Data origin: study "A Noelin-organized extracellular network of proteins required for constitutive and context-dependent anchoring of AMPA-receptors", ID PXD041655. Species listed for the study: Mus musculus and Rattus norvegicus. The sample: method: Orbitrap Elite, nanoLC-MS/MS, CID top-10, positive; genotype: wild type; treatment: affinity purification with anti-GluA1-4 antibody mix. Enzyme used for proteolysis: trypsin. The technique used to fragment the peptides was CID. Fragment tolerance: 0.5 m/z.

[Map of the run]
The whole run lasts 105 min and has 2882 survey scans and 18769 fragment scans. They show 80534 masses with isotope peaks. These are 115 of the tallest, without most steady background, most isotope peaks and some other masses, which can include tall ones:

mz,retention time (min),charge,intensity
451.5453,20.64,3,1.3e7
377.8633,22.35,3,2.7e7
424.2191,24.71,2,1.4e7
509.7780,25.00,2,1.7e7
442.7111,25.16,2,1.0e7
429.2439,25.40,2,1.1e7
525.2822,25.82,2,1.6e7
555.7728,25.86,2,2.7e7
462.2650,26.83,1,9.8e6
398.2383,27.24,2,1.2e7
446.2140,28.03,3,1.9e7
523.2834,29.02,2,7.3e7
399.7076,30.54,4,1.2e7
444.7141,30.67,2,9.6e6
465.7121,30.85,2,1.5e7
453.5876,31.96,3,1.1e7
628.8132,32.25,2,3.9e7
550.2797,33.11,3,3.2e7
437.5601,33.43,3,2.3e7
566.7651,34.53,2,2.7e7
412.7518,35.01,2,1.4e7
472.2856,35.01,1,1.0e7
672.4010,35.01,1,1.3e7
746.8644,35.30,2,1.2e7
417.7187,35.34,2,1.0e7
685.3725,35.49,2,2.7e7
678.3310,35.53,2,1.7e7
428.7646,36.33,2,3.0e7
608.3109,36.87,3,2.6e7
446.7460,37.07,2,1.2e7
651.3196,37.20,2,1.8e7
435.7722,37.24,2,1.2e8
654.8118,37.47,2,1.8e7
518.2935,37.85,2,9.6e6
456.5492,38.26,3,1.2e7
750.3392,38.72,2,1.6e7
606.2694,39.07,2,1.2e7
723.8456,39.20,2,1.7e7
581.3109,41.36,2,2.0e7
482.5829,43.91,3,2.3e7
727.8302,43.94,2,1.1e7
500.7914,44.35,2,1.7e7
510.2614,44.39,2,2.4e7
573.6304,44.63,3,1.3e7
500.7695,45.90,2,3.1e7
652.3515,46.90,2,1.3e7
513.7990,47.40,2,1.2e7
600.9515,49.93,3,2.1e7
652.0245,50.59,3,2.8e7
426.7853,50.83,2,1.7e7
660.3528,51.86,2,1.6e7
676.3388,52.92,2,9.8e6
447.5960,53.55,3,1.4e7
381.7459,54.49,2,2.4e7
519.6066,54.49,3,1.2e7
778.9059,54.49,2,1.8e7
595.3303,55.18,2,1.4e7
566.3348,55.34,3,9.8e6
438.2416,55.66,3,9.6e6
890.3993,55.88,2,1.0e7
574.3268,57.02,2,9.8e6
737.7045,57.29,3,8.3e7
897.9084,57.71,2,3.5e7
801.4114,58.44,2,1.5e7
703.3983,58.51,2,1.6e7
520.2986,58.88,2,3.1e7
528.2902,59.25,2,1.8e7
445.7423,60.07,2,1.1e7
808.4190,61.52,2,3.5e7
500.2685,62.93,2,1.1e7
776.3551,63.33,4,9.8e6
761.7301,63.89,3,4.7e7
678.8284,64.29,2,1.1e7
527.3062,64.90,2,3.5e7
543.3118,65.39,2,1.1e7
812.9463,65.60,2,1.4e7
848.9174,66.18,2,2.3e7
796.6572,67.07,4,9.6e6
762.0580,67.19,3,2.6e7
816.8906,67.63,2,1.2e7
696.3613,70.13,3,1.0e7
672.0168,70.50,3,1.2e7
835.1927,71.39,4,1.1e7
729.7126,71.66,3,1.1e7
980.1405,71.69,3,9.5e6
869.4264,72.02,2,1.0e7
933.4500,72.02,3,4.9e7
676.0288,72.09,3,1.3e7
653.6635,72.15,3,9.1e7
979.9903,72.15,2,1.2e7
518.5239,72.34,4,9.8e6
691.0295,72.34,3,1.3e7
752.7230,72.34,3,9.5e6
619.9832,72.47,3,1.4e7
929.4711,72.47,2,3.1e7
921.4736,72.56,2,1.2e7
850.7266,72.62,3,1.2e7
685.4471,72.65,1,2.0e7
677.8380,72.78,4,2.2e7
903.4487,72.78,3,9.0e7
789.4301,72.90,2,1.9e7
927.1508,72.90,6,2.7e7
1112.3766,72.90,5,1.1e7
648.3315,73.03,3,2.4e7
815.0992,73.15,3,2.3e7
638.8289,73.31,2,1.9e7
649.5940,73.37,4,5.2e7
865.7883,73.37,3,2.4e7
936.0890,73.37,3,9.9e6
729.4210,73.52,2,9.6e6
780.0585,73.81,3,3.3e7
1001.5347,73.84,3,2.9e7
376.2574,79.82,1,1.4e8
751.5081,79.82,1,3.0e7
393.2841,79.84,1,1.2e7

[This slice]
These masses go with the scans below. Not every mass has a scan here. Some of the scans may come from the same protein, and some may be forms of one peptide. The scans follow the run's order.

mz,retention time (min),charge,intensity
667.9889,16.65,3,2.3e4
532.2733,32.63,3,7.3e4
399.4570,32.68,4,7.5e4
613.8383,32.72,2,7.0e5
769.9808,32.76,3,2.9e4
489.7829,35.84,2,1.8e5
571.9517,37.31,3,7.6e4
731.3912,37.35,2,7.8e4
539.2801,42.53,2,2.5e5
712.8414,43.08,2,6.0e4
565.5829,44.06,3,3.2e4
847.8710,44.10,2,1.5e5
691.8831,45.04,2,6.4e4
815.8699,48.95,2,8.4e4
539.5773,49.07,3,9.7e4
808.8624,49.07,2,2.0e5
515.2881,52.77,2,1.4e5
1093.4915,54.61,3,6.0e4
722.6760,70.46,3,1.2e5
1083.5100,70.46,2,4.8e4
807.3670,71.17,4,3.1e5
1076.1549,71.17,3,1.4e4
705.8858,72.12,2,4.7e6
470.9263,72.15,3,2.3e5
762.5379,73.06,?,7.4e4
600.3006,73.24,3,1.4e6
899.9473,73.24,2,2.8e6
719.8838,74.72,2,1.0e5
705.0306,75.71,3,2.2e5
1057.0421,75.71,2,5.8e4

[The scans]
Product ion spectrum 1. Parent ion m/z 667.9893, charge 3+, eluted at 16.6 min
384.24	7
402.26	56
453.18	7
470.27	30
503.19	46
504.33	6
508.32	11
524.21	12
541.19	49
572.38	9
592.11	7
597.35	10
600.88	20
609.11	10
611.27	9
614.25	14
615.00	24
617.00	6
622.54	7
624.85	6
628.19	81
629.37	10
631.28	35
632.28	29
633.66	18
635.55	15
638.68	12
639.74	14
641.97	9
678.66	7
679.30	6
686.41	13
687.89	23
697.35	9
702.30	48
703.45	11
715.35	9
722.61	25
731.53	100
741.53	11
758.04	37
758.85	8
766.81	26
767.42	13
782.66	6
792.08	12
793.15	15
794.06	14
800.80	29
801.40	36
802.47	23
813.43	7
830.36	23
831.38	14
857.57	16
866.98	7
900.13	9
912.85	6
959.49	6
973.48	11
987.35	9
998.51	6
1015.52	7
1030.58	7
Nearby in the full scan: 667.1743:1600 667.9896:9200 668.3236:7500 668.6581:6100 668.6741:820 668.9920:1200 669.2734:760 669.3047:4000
Peptide: AAQQAASSSGQGQQAQTPTGK
Posterior probability: 0.99
Protein: Casein kinase I isoform alpha (Csnk1a1, Q8BK63)
Ion assignments: 384.24 = y4-H2O, 402.26 = y4, 453.18 = b5-NH3, 470.27 = b5, 503.19 = y5, 504.33 = y5 13C, 508.32 = y10++, 524.21 = b6-NH3, 541.19 = b6, 572.38 = y11++, 600.88 = y12++, 614.25 = y6-NH3, 628.19 = b7, 629.37 = b7 13C, 631.28 = y6, 686.41 = b15++, 687.89 = y14++, 702.30 = y7, 703.45 = y7 13C, 715.35 = b8, 731.53 = y15++, 766.81 = y16++, 800.80 = b17++, 813.43 = y8-NH3, 830.36 = y8, 831.38 = y8 13C, 900.13 = b19++, 987.35 = b11, 998.51 = y10-NH3, 1015.52 = y10

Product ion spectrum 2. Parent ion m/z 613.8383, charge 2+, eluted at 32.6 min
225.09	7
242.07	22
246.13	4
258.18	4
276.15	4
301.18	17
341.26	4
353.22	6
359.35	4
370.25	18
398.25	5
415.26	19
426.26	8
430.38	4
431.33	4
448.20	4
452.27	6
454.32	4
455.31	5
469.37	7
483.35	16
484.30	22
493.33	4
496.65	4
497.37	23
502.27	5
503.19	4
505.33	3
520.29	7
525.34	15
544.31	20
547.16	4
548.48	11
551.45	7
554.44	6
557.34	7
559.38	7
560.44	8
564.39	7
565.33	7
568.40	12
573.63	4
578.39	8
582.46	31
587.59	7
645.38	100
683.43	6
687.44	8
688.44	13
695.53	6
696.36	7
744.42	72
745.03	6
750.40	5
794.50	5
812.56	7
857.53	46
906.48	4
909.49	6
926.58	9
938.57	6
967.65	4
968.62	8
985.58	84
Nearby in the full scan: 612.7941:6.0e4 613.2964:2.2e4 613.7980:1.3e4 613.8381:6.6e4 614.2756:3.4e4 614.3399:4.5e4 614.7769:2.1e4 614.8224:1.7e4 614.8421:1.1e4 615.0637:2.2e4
Peptide: LQQLVTENPGK
Posterior probability: 0.99
Protein: Nucleotidyltransferase MB21D2 (Mb21d2, Q8C525)
Ion assignments: 225.09 = b2-NH3, 242.07 = b2, 301.18 = y3, 353.22 = b3-NH3, 370.25 = b3, 398.25 = y4-NH3, 415.26 = y4, 455.31 = a4, 483.35 = b4, 484.30 = y9-H2O++, 493.33 = y9++, 544.31 = y5, 548.48 = y10-H2O++, 554.44 = a5, 557.34 = y10++, 564.39 = b5-H2O, 565.33 = b5-NH3, 582.46 = b5, 645.38 = y6, 683.43 = b6, 744.42 = y7, 794.50 = b7-H2O, 812.56 = b7, 857.53 = y8, 909.49 = b8-NH3, 926.58 = b8, 967.65 = y9-H2O, 968.62 = y9-NH3, 985.58 = y9

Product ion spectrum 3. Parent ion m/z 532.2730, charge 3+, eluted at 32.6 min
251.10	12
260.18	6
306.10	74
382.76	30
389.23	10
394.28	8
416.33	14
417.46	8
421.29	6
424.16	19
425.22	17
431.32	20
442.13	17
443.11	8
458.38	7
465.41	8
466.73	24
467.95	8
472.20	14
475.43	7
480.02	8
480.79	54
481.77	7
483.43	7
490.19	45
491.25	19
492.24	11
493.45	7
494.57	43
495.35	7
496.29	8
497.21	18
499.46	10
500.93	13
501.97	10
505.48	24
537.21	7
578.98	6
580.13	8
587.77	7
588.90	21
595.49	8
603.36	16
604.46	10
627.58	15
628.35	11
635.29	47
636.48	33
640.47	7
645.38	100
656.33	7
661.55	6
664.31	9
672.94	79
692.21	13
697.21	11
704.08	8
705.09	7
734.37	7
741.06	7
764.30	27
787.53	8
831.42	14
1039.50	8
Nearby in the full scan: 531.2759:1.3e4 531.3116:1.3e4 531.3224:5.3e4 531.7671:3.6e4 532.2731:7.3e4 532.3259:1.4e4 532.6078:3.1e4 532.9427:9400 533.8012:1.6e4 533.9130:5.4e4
Peptide: LHDRNQPVTLDMR
Posterior probability: 0.99
Protein: Nucleotidyltransferase MB21D2 (Mb21d2, Q8C525)
Ion assignments: 251.10 = b2, 306.10 = y2, 382.76 = b6++, 416.33 = y7++, 421.29 = y3, 431.32 = b7++, 494.57 = y12+++, 537.21 = y9++, 578.98 = b10-H2O++, 587.77 = b10++, 635.29 = y5, 645.38 = b11++, 672.94 = y11++, 734.37 = y6, 764.30 = b6, 831.42 = y7

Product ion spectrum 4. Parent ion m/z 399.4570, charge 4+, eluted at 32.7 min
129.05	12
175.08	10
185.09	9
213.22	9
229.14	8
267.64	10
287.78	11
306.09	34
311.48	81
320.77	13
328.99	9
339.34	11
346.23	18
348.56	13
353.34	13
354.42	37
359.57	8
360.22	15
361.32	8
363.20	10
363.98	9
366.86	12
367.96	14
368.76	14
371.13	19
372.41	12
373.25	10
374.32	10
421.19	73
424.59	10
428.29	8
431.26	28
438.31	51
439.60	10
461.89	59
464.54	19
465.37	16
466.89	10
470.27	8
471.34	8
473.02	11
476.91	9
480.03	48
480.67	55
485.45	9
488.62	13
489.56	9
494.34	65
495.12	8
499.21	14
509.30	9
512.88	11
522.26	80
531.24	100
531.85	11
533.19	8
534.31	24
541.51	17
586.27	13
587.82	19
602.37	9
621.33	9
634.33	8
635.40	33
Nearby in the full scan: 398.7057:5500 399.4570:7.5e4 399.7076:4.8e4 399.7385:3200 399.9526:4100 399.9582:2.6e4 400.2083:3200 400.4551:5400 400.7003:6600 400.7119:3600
Same neutral mass as scan 3, in a different charge state and at about the same time. Recurring here: scan 3's b7++, b10++, y2, y3 and y5.
Peptide: LHDRNQPVTLDMR
Posterior probability: 0.99
Protein: Nucleotidyltransferase MB21D2 (Mb21d2, Q8C525)
Ion assignments: 175.08 = y1, 306.09 = y2, 367.96 = y6++, 421.19 = y3, 431.26 = b7++, 480.67 = b8++ or y8++, 522.26 = b4, 531.24 = b9++, 534.31 = y4, 587.82 = b10++, 635.40 = y5

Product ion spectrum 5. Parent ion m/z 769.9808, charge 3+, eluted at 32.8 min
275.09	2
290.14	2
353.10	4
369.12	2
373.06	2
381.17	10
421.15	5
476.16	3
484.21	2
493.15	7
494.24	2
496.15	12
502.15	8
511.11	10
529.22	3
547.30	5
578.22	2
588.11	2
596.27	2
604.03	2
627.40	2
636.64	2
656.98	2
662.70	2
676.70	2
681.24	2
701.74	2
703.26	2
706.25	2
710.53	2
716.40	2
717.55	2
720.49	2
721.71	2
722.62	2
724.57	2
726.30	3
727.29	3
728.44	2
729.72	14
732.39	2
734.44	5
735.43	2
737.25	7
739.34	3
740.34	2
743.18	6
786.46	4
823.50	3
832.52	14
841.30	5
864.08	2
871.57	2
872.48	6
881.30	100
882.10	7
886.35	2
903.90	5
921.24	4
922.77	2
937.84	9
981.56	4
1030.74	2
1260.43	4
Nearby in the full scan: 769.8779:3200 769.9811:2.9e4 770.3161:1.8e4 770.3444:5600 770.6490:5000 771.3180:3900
Peptide: GSTTSIPS(ph)PQSDGGDPNQPDDR
Posterior probability: 0.70
Not ruled out: GSTTSIPSPQS(ph)DGGDPNQPDDR (confidence 0.15)
Protein: Nucleotidyltransferase MB21D2 (Mb21d2, Q8C525)
Ion assignments (best match): 421.15 = y7++, 484.21 = y4-H2O, 502.15 = y4, 529.22 = b6-H2O, 547.30 = b6, 636.64 = y12++, 726.30 = y6-H2O, 727.29 = y6-NH3, 728.44 = y6-NH3 13C, 832.52 = y16-H3PO4++ or y15++, 841.30 = y7, 881.30 = y16++, 937.84 = y17++, 981.56 = y18++

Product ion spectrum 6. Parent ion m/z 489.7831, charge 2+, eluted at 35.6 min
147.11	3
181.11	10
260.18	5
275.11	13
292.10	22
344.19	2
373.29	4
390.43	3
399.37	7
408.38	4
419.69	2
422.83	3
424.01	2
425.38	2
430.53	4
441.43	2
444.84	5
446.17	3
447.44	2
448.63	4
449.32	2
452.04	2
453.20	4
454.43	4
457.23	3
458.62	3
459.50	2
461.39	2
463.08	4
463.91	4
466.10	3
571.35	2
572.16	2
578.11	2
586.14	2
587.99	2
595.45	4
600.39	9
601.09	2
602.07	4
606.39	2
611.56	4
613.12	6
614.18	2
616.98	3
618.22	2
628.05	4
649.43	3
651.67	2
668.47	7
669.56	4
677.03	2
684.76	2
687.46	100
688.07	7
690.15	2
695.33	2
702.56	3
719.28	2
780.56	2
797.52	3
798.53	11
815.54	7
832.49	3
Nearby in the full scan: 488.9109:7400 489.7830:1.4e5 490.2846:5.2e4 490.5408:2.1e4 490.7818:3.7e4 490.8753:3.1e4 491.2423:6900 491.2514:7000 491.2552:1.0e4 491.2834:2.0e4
Peptide: YQSNIIIK
Posterior probability: 0.99
Protein: Noelin-3 (Olfm3, P63056)
Ion assignments: 147.11 = y1, 260.18 = y2, 275.11 = b2-NH3, 292.10 = b2, 373.29 = y3, 600.39 = y5, 687.46 = y6, 719.28 = b6, 797.52 = y7-H2O, 798.53 = y7-NH3, 815.54 = y7, 832.49 = b7

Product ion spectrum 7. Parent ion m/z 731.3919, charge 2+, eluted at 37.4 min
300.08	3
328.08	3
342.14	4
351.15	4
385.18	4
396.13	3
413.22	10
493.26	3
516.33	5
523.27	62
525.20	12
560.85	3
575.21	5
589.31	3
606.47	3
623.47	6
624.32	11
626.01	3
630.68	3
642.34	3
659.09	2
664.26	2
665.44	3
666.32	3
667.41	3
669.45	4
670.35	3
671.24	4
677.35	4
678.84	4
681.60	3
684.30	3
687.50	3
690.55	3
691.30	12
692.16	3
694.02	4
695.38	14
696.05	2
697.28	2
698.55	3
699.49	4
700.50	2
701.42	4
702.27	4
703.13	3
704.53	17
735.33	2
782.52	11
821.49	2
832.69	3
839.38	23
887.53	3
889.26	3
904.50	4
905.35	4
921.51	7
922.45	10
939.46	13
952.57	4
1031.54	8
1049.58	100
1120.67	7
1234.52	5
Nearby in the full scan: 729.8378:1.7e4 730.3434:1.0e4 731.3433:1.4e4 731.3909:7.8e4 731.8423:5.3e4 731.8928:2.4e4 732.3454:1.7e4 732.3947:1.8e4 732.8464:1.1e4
Peptide: LNNAPLGSATPGPPR
Posterior probability: 0.99
Protein: Protein shisa-8 (Shisa8, J3QNX5)
Ion assignments: 342.14 = b3, 385.18 = a4, 396.13 = b4-NH3, 413.22 = b4, 493.26 = b5-NH3, 523.27 = y5, 525.20 = y11++, 560.85 = y12++, 623.47 = b6, 624.32 = y6, 677.35 = y7-H2O, 695.38 = y7, 782.52 = y8, 839.38 = y9, 921.51 = b10-H2O, 922.45 = b10-NH3, 939.46 = b10, 952.57 = y10, 1031.54 = y11-H2O, 1049.58 = y11, 1120.67 = y12

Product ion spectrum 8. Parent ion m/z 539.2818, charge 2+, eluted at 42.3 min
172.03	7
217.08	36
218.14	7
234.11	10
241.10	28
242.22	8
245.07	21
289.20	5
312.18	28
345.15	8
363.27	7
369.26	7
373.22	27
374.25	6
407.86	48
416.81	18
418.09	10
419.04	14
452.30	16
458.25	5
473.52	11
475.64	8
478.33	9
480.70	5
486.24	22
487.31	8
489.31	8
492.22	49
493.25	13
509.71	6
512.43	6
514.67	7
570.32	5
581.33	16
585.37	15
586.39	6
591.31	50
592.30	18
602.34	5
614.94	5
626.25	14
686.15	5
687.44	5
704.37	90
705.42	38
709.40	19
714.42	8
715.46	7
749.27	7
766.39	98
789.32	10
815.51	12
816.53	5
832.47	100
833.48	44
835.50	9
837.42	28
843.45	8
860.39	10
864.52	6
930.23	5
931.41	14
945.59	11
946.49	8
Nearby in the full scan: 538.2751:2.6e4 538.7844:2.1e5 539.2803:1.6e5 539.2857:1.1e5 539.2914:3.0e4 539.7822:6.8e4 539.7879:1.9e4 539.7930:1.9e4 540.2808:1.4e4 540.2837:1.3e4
Peptide: (fo)-VLAGQEYAAK
Posterior probability: 0.80
Protein: Calcium/calmodulin-dependent protein kinase type II subunit alpha (Camk2a, P11798), if the peptide is right
Ion assignments: 218.14 = y2, 241.10 = b2, 289.20 = y3, 312.18 = b3, 369.26 = b4, 452.30 = y4, 581.33 = y5, 626.25 = b6, 709.40 = y6, 749.27 = y7-NH3, 766.39 = y7, 789.32 = b7, 837.42 = y8, 843.45 = b8-NH3, 860.39 = b8, 931.41 = b9

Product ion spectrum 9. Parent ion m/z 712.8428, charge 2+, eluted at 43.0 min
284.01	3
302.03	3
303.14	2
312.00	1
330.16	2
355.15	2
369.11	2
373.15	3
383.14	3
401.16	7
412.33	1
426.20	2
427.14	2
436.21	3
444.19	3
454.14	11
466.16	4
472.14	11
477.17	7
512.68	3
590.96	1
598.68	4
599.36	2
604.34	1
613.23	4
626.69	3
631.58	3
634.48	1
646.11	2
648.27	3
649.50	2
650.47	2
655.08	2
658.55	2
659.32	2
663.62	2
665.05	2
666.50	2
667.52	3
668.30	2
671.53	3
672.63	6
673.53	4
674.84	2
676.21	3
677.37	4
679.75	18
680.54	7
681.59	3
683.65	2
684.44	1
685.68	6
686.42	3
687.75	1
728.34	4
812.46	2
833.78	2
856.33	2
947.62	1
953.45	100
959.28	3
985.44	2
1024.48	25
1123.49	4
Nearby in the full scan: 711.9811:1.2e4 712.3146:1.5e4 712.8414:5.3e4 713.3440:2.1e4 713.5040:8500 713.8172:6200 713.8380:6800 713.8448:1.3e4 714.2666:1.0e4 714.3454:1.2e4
Peptide: ATEVAPQDFYQR
Posterior probability: 0.99
Protein: Protein shisa-8 (Shisa8, J3QNX5)
Ion assignments: 284.01 = b3-H2O, 302.03 = b3, 373.15 = a4, 383.14 = b4-H2O, 401.16 = b4, 444.19 = a5, 454.14 = b5-H2O, 466.16 = y3, 472.14 = b5, 477.17 = y7++, 512.68 = y8++, 613.23 = y4, 677.37 = y11++, 728.34 = y5, 812.46 = b8, 856.33 = y6, 953.45 = y7, 959.28 = b9, 1024.48 = y8, 1123.49 = y9

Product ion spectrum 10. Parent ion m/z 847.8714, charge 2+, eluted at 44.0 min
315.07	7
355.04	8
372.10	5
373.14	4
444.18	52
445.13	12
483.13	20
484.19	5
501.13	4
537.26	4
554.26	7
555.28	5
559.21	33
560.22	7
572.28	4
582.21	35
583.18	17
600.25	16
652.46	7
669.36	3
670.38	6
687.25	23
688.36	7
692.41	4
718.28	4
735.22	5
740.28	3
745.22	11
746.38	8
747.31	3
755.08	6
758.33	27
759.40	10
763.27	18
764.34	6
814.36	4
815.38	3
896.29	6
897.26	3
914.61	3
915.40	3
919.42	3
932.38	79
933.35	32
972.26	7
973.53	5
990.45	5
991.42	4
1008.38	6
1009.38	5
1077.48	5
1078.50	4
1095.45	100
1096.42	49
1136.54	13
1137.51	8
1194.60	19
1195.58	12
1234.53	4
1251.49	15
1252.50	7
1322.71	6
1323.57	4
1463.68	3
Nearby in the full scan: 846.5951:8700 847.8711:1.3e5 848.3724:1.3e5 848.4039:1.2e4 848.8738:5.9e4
Peptide: EGWQVYSSAQDPDGR
Posterior probability: 0.99
Protein: Noelin-3 (Olfm3, P63056)
Ion assignments: 355.04 = b3-H2O, 373.14 = b3, 444.18 = y4, 445.13 = y4 13C, 483.13 = b4-H2O, 501.13 = b4, 559.21 = y5, 560.22 = y5 13C, 572.28 = a5, 582.21 = b5-H2O, 600.25 = b5, 669.36 = y6-H2O, 687.25 = y6, 688.36 = y6 13C, 735.22 = a6, 740.28 = y7-H2O, 745.22 = b6-H2O, 758.33 = y7, 759.40 = y7 13C, 763.27 = b6, 764.34 = b6 13C, 919.42 = b8-H2O, 932.38 = y9, 933.35 = y9 13C, 990.45 = b9-H2O, 1008.38 = b9, 1009.38 = b9 13C, 1077.48 = y10-H2O, 1095.45 = y10, 1096.42 = y10 13C, 1136.54 = b10, 1137.51 = b10 13C, 1194.60 = y11, 1195.58 = y11 13C, 1234.53 = b11-NH3, 1251.49 = b11, 1252.50 = b11 13C, 1322.71 = y12, 1323.57 = y12 13C, 1463.68 = b13

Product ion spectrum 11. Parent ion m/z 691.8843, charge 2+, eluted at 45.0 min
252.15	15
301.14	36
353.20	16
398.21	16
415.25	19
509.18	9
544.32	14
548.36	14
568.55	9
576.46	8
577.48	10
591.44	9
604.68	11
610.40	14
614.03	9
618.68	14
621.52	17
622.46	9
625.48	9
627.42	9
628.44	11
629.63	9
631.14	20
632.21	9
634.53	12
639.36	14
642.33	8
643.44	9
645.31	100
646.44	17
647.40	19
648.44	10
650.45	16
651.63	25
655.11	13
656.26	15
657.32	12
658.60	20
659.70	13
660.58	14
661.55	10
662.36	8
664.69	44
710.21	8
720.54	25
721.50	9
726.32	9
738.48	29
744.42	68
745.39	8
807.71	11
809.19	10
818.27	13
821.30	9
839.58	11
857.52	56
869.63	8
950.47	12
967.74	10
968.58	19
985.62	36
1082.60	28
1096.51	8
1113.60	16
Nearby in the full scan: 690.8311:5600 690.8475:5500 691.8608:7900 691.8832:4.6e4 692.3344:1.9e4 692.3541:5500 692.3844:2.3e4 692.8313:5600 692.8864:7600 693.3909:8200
Relative to scan 2, this peptide measures about 156.09 Da heavier. The peaks in common include that scan's y3, y4, y5, y6, y7, y8 and y9. Shifted by that mass: that scan's b2 to 398.21 (b3 here), b4 to 639.36 (b5 here), b5 to 738.48 (b6 here), b6 to 839.58 (b7 here), b7 to 968.58 (b8 here).
Peptide: (fo)-KLQQLVTENPGK
Posterior probability: 0.55
Not ruled out: K(fo)LQQLVTENPGK (confidence 0.35)
Protein: Nucleotidyltransferase MB21D2 (Mb21d2, Q8C525)
Ion assignments (best match): 252.15 = b2-H2O, 301.14 = y3, 398.21 = b3, 415.25 = y4, 544.32 = y5, 614.03 = y11++, 639.36 = b5, 645.31 = y6, 646.44 = y6 13C, 720.54 = b6-H2O, 721.50 = b6-H2O 13C, 738.48 = b6, 744.42 = y7, 745.39 = y7 13C, 839.58 = b7, 857.52 = y8, 950.47 = b8-H2O, 968.58 = b8, 985.62 = y9, 1082.60 = b9, 1113.60 = y10

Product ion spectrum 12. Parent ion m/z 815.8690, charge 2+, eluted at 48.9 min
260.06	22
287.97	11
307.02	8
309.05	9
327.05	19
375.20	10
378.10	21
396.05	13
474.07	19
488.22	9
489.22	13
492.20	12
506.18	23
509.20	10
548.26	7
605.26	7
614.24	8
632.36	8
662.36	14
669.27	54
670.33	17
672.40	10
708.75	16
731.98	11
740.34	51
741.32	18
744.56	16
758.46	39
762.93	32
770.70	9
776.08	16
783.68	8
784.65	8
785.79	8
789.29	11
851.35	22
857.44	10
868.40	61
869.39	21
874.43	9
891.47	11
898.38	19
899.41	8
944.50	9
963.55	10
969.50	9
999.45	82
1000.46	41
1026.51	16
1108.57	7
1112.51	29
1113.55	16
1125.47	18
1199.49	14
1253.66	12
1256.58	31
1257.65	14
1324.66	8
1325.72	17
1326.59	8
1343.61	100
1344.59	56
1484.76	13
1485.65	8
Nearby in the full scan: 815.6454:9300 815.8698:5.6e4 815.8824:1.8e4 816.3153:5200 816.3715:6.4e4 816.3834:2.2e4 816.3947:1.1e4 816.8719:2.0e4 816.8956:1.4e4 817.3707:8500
Peptide: C(pam)ISGSLMQAYQAC(cam)K
Posterior probability: 0.75
Protein: Nucleotidyltransferase MB21D2 (Mb21d2, Q8C525), if the peptide is right
Ion assignments: 260.06 = a2, 307.02 = y2, 375.20 = b3, 378.10 = y3, 488.22 = y4-H2O, 489.22 = y4-NH3, 506.18 = y4, 614.24 = b6-H2O, 632.36 = b6, 669.27 = y5, 670.33 = y5 13C, 672.40 = y12++, 740.34 = y6, 741.32 = y6 13C, 851.35 = y7-NH3, 868.40 = y7, 869.39 = y7 13C, 874.43 = b8-NH3, 891.47 = b8, 944.50 = b9-H2O, 999.45 = y8, 1000.46 = y8 13C, 1108.57 = b10-NH3, 1112.51 = y9, 1113.55 = y9 13C, 1125.47 = b10, 1199.49 = y10, 1253.66 = b11, 1256.58 = y11, 1257.65 = y11 13C, 1324.66 = b12, 1343.61 = y12, 1344.59 = y12 13C, 1484.76 = b13, 1485.65 = b13 13C

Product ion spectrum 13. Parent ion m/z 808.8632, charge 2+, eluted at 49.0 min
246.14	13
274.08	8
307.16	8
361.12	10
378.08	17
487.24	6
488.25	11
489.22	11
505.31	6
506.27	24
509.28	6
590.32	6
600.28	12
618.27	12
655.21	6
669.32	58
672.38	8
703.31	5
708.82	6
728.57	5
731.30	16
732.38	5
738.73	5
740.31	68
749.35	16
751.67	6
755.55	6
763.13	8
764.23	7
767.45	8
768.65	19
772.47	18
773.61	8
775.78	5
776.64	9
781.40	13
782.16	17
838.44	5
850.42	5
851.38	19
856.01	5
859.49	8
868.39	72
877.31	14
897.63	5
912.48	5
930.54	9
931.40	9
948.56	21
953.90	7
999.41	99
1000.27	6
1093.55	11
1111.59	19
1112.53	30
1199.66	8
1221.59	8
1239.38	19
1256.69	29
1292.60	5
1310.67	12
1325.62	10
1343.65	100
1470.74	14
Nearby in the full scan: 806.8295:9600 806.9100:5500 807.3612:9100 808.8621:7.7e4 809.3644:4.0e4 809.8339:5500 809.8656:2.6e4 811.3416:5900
Peptide: C(cam)ISGSLMQAYQAC(cam)K
Posterior probability: 0.99
Protein: Nucleotidyltransferase MB21D2 (Mb21d2, Q8C525)
Ion assignments: 246.14 = a2, 274.08 = b2, 307.16 = y2, 361.12 = b3, 378.08 = y3, 487.24 = b5-H2O, 488.25 = y4-H2O, 505.31 = b5, 506.27 = y4, 590.32 = a6, 600.28 = b6-H2O, 618.27 = b6, 669.32 = y5, 672.38 = y12++, 731.30 = b7-H2O, 732.38 = b7-H2O 13C, 740.31 = y6, 749.35 = b7, 850.42 = y7-H2O, 851.38 = y7-NH3, 859.49 = b8-H2O, 868.39 = y7, 877.31 = b8, 931.40 = b9-NH3, 948.56 = b9, 999.41 = y8, 1000.27 = y8 13C, 1093.55 = b10-H2O, 1111.59 = b10, 1112.53 = y9, 1199.66 = y10, 1221.59 = b11-H2O, 1256.69 = y11, 1292.60 = b12-H2O, 1310.67 = b12, 1325.62 = y12-H2O, 1343.65 = y12, 1470.74 = b13

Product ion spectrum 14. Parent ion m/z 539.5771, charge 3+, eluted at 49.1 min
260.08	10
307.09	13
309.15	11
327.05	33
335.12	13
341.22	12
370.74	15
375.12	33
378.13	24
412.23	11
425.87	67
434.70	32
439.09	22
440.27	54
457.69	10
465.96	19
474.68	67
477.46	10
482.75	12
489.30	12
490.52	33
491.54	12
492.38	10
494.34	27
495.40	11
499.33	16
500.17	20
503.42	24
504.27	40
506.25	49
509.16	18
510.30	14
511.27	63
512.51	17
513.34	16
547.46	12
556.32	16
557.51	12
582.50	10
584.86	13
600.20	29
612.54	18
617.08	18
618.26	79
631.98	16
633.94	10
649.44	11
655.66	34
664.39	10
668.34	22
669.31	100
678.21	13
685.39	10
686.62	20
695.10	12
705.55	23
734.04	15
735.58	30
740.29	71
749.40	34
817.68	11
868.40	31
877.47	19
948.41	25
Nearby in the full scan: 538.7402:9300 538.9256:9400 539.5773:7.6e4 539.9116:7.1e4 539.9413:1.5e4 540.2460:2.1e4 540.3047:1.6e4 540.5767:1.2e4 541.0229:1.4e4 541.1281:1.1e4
The same neutral mass as scan 13, in a different charge state and at about the same time. Recurring here: scan 13's b8, b9, y2, y3, y4, y5, y6 and y7.
Peptide: C(cam)ISGSLMQAYQAC(cam)K
Posterior probability: 0.99
Protein: Nucleotidyltransferase MB21D2 (Mb21d2, Q8C525)
Ion assignments: 307.09 = y2, 335.12 = y5++, 375.12 = b7++, 378.13 = y3, 434.70 = y7++, 474.68 = b9++, 500.17 = y8++, 506.25 = y4, 556.32 = b10++, 600.20 = y10++ or b6-H2O, 618.26 = b6, 655.66 = b12++, 669.31 = y5, 735.58 = b13++, 740.29 = y6, 749.40 = b7, 868.40 = y7, 877.47 = b8, 948.41 = b9

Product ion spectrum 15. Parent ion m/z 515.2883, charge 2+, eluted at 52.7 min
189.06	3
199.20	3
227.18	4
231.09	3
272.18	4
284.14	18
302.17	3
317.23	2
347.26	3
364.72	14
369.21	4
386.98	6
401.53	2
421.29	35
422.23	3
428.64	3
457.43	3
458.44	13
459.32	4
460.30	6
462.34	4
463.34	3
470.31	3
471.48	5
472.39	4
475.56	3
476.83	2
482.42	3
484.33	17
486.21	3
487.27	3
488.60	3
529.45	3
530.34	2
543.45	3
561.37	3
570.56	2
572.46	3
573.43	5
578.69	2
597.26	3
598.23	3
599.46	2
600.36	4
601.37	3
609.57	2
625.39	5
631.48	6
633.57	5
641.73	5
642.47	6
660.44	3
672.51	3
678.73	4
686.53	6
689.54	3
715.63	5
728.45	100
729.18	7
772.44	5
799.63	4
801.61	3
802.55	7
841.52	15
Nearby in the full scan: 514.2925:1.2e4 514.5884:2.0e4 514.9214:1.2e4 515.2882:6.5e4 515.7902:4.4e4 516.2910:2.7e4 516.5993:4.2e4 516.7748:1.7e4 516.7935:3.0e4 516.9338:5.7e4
Peptide: TSLPWQGLK
Posterior probability: 0.55
Protein: Casein kinase I isoform alpha (Csnk1a1, Q8BK63), if the peptide is right
Ion assignments: 189.06 = b2, 284.14 = b3-H2O, 302.17 = b3, 317.23 = y3, 364.72 = y6++, 421.29 = y7++, 631.48 = y5, 728.45 = y6, 841.52 = y7

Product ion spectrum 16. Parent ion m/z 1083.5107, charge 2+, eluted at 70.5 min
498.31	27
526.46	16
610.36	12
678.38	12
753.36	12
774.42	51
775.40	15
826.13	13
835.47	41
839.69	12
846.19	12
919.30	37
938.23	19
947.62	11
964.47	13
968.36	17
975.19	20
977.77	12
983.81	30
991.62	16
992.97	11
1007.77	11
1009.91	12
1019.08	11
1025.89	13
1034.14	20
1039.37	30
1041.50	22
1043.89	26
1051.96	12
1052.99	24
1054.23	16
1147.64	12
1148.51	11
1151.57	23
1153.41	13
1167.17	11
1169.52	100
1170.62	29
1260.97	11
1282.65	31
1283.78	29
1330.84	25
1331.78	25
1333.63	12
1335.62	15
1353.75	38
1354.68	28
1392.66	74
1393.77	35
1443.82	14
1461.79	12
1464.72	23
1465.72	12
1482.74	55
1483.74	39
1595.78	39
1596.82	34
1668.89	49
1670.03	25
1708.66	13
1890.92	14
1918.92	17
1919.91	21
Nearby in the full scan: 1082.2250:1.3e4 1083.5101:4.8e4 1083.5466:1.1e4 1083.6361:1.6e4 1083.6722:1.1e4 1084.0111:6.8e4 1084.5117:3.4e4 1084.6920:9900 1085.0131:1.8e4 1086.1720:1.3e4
Peptide: VTEQLIEAISNGDFESYTK with a sodium ion in place of a proton (+21.982 Da); the site is not settled
Posterior probability: 0.90
Protein: Calcium/calmodulin-dependent protein kinase type II subunit alpha (Camk2a, P11798)
Ion assignments: 498.31 = y4, 610.36 = y5-NH3, 774.42 = y6, 775.40 = y6 13C, 835.47 = b7, 919.30 = y16++, 983.81 = y17++, 991.62 = a9, 1034.14 = y18++, 1147.64 = y10, 1392.66 = b13, 1393.77 = b13 13C, 1464.72 = y13-H2O, 1465.72 = y13-H2O 13C, 1482.74 = y13, 1483.74 = y13 13C, 1595.78 = y14, 1596.82 = y14 13C, 1668.89 = b15, 1670.03 = b15 13C, 1890.92 = a17, 1918.92 = b17, 1919.91 = b17 13C

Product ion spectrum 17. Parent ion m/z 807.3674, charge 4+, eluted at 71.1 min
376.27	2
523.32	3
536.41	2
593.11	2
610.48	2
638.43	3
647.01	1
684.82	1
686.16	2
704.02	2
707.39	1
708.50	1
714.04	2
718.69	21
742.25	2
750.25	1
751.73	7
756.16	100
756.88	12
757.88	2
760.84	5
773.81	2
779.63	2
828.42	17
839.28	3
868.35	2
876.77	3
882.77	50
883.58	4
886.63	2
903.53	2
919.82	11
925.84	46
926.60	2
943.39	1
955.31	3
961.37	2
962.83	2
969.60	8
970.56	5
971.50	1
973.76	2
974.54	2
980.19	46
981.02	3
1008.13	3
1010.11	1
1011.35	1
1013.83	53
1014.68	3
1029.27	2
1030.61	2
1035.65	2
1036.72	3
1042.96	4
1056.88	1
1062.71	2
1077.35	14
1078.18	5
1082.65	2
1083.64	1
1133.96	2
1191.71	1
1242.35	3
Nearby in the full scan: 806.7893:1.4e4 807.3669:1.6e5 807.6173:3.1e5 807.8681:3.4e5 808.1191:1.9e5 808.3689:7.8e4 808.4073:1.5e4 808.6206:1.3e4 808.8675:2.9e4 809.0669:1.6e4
Peptide: TSTYEYTDIPFHNQYFHISMLDYNAR
Posterior probability: 0.99
Protein: Noelin-3 (Olfm3, P63056)
Ion assignments: 376.27 = y6++, 523.32 = y4, 638.43 = y5, 718.69 = y17+++, 756.16 = y18+++, 828.42 = b7-H2O or y20+++, 882.77 = y7 or y21+++, 886.63 = y14++, 919.82 = y22-H2O+++, 925.84 = y22+++, 955.31 = y15++, 961.37 = b8, 969.60 = y8, 970.56 = y8 13C, 980.19 = y23+++, 1013.83 = y24+++, 1077.35 = y17++, 1133.96 = y18++

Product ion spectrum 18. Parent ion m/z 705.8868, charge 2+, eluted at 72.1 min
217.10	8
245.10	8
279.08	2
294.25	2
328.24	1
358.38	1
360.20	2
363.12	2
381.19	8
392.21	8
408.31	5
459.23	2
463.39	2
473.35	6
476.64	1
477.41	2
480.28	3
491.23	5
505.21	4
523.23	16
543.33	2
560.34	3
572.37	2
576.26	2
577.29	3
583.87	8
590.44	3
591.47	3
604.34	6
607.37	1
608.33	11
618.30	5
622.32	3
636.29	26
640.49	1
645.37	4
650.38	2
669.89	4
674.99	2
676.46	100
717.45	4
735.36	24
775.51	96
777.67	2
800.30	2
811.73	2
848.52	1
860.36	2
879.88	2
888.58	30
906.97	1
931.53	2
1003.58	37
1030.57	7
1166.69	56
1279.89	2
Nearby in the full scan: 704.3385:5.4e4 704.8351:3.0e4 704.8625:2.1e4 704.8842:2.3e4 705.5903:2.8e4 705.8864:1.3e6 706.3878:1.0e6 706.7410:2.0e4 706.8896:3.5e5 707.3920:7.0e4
Peptide: MLYDIVPVVSFK
Posterior probability: 0.99
Protein: Nucleotidyltransferase MB21D2 (Mb21d2, Q8C525)
Ion assignments: 217.10 = a2, 245.10 = b2, 363.12 = y3-H2O, 381.19 = y3, 408.31 = b3, 480.28 = y4, 505.21 = b4-H2O, 523.23 = b4, 583.87 = y10++, 608.33 = a5, 618.30 = b5-H2O, 636.29 = b5, 676.46 = y6, 717.45 = b6-H2O, 735.36 = b6, 775.51 = y7, 888.58 = y8, 931.53 = b8, 1003.58 = y9, 1030.57 = b9, 1166.69 = y10

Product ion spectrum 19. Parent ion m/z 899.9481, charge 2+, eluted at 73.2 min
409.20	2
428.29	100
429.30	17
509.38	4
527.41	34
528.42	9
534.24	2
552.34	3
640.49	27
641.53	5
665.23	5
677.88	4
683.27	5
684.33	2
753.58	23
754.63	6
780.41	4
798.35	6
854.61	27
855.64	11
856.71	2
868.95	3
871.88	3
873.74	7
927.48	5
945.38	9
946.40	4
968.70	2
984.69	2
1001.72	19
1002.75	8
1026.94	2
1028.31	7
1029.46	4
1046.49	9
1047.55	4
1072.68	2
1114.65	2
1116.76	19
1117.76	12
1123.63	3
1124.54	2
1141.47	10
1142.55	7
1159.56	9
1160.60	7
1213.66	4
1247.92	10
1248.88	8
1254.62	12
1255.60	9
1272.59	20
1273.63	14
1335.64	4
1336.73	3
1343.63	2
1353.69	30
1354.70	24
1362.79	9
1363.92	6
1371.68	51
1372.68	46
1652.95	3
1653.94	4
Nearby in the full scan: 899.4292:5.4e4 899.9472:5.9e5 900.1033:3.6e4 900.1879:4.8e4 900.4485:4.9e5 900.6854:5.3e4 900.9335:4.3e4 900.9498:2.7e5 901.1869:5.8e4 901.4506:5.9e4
Peptide: GTDYDMDFTLLVPALK
Posterior probability: 0.99
Protein: Nucleotidyltransferase MB21D2 (Mb21d2, Q8C525)
Ion assignments: 409.20 = a4, 428.29 = y4, 429.30 = y4 13C, 509.38 = y5-H2O, 527.41 = y5, 528.42 = y5 13C, 534.24 = b5-H2O, 552.34 = b5, 640.49 = y6, 641.53 = y6 13C, 665.23 = b6-H2O, 683.27 = b6, 684.33 = b6 13C, 753.58 = y7, 754.63 = y7 13C, 780.41 = b7-H2O, 798.35 = b7, 854.61 = y8, 855.64 = y8 13C, 927.48 = b8-H2O, 945.38 = b8, 946.40 = b8 13C, 984.69 = y9-NH3, 1001.72 = y9, 1002.75 = y9 13C, 1046.49 = b9, 1047.55 = b9 13C, 1116.76 = y10, 1117.76 = y10 13C, 1141.47 = b10-H2O, 1142.55 = b10-H2O 13C, 1159.56 = b10, 1160.60 = b10 13C, 1247.92 = y11, 1248.88 = y11 13C, 1254.62 = b11-H2O, 1255.60 = b11-H2O 13C, 1272.59 = b11, 1273.63 = b11 13C, 1343.63 = a12, 1353.69 = b12-H2O, 1354.70 = b12-H2O 13C, 1362.79 = y12, 1363.92 = y12 13C, 1371.68 = b12, 1372.68 = b12 13C, 1652.95 = b15, 1653.94 = b15 13C

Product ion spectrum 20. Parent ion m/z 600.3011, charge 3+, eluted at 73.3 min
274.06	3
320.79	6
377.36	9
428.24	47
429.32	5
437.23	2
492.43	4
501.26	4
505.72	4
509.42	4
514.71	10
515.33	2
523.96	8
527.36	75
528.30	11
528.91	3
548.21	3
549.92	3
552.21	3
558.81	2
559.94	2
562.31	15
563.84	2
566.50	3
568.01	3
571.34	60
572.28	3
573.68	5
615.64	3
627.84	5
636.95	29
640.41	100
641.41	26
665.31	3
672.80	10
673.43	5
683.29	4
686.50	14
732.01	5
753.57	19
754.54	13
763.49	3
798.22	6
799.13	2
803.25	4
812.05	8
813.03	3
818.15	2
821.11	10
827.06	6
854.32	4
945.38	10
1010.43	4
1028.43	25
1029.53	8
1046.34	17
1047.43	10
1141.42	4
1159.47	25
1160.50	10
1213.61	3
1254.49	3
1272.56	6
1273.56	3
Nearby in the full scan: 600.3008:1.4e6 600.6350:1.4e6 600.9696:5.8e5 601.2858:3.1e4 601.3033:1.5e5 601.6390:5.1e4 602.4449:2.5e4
Same neutral mass as scan 19, at another charge and at about the same time. The peaks in common include scan 19's b8, b9, b10, b11, y4, y5, y6 and y7.
Peptide: GTDYDMDFTLLVPALK
Posterior probability: 0.99
Protein: Nucleotidyltransferase MB21D2 (Mb21d2, Q8C525)
Ion assignments: 274.06 = b3, 320.79 = y6++, 377.36 = y7++, 428.24 = y4, 429.32 = y4 13C, 437.23 = b4, 501.26 = y9++, 509.42 = y5-H2O, 514.71 = b9-H2O++, 527.36 = y5, 528.30 = y5 13C, 552.21 = b5, 558.81 = y10++, 571.34 = b10-H2O++, 627.84 = b11-H2O++, 636.95 = b11++, 640.41 = y6, 641.41 = y6 13C, 665.31 = b6-H2O, 672.80 = y12-H2O++, 683.29 = b6, 686.50 = b12++, 753.57 = y7, 763.49 = y13++, 798.22 = b7, 799.13 = b7 13C, 821.11 = y14++, 827.06 = b15++, 945.38 = b8, 1028.43 = b9-H2O, 1029.53 = b9-H2O 13C, 1046.34 = b9, 1047.43 = b9 13C, 1141.42 = b10-H2O, 1159.47 = b10, 1160.50 = b10 13C, 1272.56 = b11, 1273.56 = b11 13C

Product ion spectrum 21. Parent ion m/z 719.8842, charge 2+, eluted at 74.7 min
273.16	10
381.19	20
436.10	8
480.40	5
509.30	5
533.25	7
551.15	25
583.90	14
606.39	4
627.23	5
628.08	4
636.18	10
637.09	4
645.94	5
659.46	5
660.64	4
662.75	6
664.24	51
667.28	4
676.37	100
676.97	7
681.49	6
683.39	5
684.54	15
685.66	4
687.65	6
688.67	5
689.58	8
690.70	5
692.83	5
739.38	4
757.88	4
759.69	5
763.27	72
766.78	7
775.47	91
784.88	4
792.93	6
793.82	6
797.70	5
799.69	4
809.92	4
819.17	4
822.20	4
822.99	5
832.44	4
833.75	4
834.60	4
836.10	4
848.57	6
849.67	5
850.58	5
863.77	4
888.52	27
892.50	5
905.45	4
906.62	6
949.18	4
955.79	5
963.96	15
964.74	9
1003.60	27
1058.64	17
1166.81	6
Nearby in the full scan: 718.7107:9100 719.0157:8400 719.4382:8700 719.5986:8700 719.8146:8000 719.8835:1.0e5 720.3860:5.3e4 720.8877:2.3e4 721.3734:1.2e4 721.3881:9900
Compared with scan 18, the neutral mass is about 27.99 Da heavier. The peaks in common include scan 18's y3, y6, y7, y8, y9 and y10++. Shifted by that mass: that scan's b2 to 273.16, b3 to 436.10, b4 to 551.15, b5 to 664.24, b6 to 763.27.
Peptide: (fo)-MLYDIVPVVSFK
Posterior probability: 0.90
Protein: Nucleotidyltransferase MB21D2 (Mb21d2, Q8C525)
Ion assignments: 273.16 = b2, 381.19 = y3, 436.10 = b3, 533.25 = b4-H2O, 551.15 = b4, 583.90 = y10++, 636.18 = a5, 664.24 = b5, 676.37 = y6, 763.27 = b6, 775.47 = y7, 832.44 = a7, 888.52 = y8, 1003.60 = y9, 1058.64 = b9

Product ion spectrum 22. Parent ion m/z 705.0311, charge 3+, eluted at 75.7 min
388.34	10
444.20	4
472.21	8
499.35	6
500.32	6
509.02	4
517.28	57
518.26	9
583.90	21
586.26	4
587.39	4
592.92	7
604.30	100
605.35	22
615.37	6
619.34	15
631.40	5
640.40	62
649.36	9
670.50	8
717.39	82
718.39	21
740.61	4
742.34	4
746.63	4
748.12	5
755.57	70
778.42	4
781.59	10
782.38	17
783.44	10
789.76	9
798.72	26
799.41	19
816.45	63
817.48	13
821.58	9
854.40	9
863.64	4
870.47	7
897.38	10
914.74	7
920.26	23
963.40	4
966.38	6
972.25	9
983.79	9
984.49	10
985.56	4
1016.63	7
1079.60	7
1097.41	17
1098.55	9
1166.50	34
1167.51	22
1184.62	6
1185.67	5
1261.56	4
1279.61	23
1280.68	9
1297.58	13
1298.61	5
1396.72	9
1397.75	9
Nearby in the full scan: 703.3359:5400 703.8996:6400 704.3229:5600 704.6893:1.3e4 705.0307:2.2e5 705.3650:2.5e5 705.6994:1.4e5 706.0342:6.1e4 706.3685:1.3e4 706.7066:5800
Peptide: VADWFYDSISIVLSEIQK
Posterior probability: 0.99
Protein: Nucleotidyltransferase MB21D2 (Mb21d2, Q8C525)
Ion assignments: 388.34 = y3, 444.20 = a4, 472.21 = b4, 499.35 = y4-H2O, 509.02 = y9++, 517.28 = y4, 518.26 = y4 13C, 583.90 = b10-H2O++, 586.26 = y5-H2O, 592.92 = b10++, 604.30 = y5, 605.35 = y5 13C, 619.34 = b5, 640.40 = b11-H2O++, 649.36 = b11++, 717.39 = y6, 718.39 = y6 13C, 748.12 = y13++, 755.57 = b13++, 782.38 = b6, 783.44 = b6 13C, 798.72 = b14++, 816.45 = y7, 817.48 = y7 13C, 821.58 = y14++, 854.40 = b15-H2O++, 863.64 = b15++, 897.38 = b7, 914.74 = y15++, 920.26 = b16++, 966.38 = b8-H2O, 972.25 = y16++, 983.79 = b17++, 1016.63 = y9, 1097.41 = b9, 1098.55 = b9 13C, 1166.50 = b10-H2O, 1167.51 = b10-H2O 13C, 1184.62 = b10, 1185.67 = b10 13C, 1279.61 = b11-H2O, 1280.68 = b11-H2O 13C, 1297.58 = b11, 1298.61 = b11 13C, 1396.72 = b12, 1397.75 = b12 13C

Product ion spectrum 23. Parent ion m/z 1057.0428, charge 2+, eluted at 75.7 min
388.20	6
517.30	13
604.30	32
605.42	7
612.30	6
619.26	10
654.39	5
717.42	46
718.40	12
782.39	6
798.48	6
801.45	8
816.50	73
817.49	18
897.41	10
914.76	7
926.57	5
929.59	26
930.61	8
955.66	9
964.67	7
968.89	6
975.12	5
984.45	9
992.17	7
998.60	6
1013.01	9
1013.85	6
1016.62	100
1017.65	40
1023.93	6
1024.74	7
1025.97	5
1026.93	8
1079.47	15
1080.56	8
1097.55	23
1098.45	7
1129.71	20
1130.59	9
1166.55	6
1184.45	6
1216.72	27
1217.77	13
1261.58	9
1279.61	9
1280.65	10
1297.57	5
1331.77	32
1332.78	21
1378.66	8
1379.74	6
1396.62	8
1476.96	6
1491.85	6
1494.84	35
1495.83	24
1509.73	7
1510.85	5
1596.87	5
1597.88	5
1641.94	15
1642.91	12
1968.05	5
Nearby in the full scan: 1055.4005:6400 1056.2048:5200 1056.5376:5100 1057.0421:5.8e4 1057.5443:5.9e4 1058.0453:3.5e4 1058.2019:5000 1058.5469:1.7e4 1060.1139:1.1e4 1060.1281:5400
The same neutral mass as scan 22, in a different charge state and at about the same time. The peaks in common include that scan's b12, y3, y4, y5, y6, y7, y9 and y15++.
Peptide: VADWFYDSISIVLSEIQK
Posterior probability: 0.99
Protein: Nucleotidyltransferase MB21D2 (Mb21d2, Q8C525)
Ion assignments: 388.20 = y3, 517.30 = y4, 604.30 = y5, 605.42 = y5 13C, 619.26 = b5, 717.42 = y6, 718.40 = y6 13C, 782.39 = b6, 798.48 = y7-H2O, 816.50 = y7, 817.49 = y7 13C, 897.41 = b7, 914.76 = y15++, 929.59 = y8, 930.61 = y8 13C, 984.45 = b8, 998.60 = y9-H2O, 1016.62 = y9, 1017.65 = y9 13C, 1079.47 = b9-H2O, 1080.56 = b9-H2O 13C, 1097.55 = b9, 1098.45 = b9 13C, 1129.71 = y10, 1130.59 = y10 13C, 1166.55 = b10-H2O, 1184.45 = b10, 1216.72 = y11, 1217.77 = y11 13C, 1279.61 = b11-H2O, 1297.57 = b11, 1331.77 = y12, 1332.78 = y12 13C, 1378.66 = b12-H2O, 1379.74 = b12-H2O 13C, 1396.62 = b12, 1476.96 = y13-H2O, 1491.85 = b13-H2O, 1494.84 = y13, 1495.83 = y13 13C, 1509.73 = b13, 1510.85 = b13 13C, 1596.87 = b14, 1597.88 = b14 13C, 1641.94 = y14, 1642.91 = y14 13C

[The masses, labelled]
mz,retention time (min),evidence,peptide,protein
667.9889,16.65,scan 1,AAQQAASSSGQGQQAQTPTGK,Csnk1a1
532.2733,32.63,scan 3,LHDRNQPVTLDMR,Mb21d2
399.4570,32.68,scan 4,LHDRNQPVTLDMR,Mb21d2
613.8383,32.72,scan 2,LQQLVTENPGK,Mb21d2
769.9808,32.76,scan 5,GSTTSIPS(ph)PQSDGGDPNQPDDR (site uncertain),Mb21d2
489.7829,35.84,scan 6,YQSNIIIK,Olfm3
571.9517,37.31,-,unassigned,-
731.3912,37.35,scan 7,LNNAPLGSATPGPPR,Shisa8
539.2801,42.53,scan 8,(fo)-VLAGQEYAAK (uncertain),"Camk2a, if the peptide is right"
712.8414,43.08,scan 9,ATEVAPQDFYQR,Shisa8
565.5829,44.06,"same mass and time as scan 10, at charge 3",EGWQVYSSAQDPDGR,Olfm3
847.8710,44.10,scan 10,EGWQVYSSAQDPDGR,Olfm3
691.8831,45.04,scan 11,(fo)-KLQQLVTENPGK (site uncertain),Mb21d2
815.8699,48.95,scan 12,C(pam)ISGSLMQAYQAC(cam)K (uncertain),"Mb21d2, if the peptide is right"
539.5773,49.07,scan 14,C(cam)ISGSLMQAYQAC(cam)K,Mb21d2
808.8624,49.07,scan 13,C(cam)ISGSLMQAYQAC(cam)K,Mb21d2
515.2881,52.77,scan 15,TSLPWQGLK (uncertain),"Csnk1a1, if the peptide is right"
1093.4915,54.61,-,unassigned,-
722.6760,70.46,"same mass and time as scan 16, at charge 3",VTEQLIEAISNGDFESYTK with a sodium ion in place of a proton (+21.982 Da); the site is not settled,Camk2a
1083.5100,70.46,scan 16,"VTEQLIEAISNGDFESYTK plus a sodium ion in place of a proton (+21.982 Da), site not determined",Camk2a
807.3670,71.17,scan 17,TSTYEYTDIPFHNQYFHISMLDYNAR,Olfm3
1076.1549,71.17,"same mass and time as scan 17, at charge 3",TSTYEYTDIPFHNQYFHISMLDYNAR,Olfm3
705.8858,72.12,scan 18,MLYDIVPVVSFK,Mb21d2
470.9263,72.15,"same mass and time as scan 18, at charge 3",MLYDIVPVVSFK,Mb21d2
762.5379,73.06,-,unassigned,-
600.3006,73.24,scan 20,GTDYDMDFTLLVPALK,Mb21d2
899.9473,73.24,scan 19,GTDYDMDFTLLVPALK,Mb21d2
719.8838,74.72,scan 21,(fo)-MLYDIVPVVSFK,Mb21d2
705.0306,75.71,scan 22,VADWFYDSISIVLSEIQK,Mb21d2
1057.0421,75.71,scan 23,VADWFYDSISIVLSEIQK,Mb21d2

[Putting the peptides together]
- Scans 2, 3, 4, 5, 11, 13, 14, 18, 19, 20, 21, 22 and 23: 8 peptides of Nucleotidyltransferase MB21D2 (Mb21d2, Q8C525). These scans cover residues 48-76, 121-138, 168-179, 238-251, 369-390 and 394-405 of its 428 residues. Scan 12 may belong here too.
- Scans 6, 10 and 17: 3 peptides of Noelin-3 (Olfm3, P63056). These scans cover residues 50-64, 307-314 and 424-449 of its 478 residues.
- Scans 7 and 9: 2 peptides of Protein shisa-8 (Shisa8, J3QNX5). These scans cover residues 224-238 and 267-278 of its 399 residues.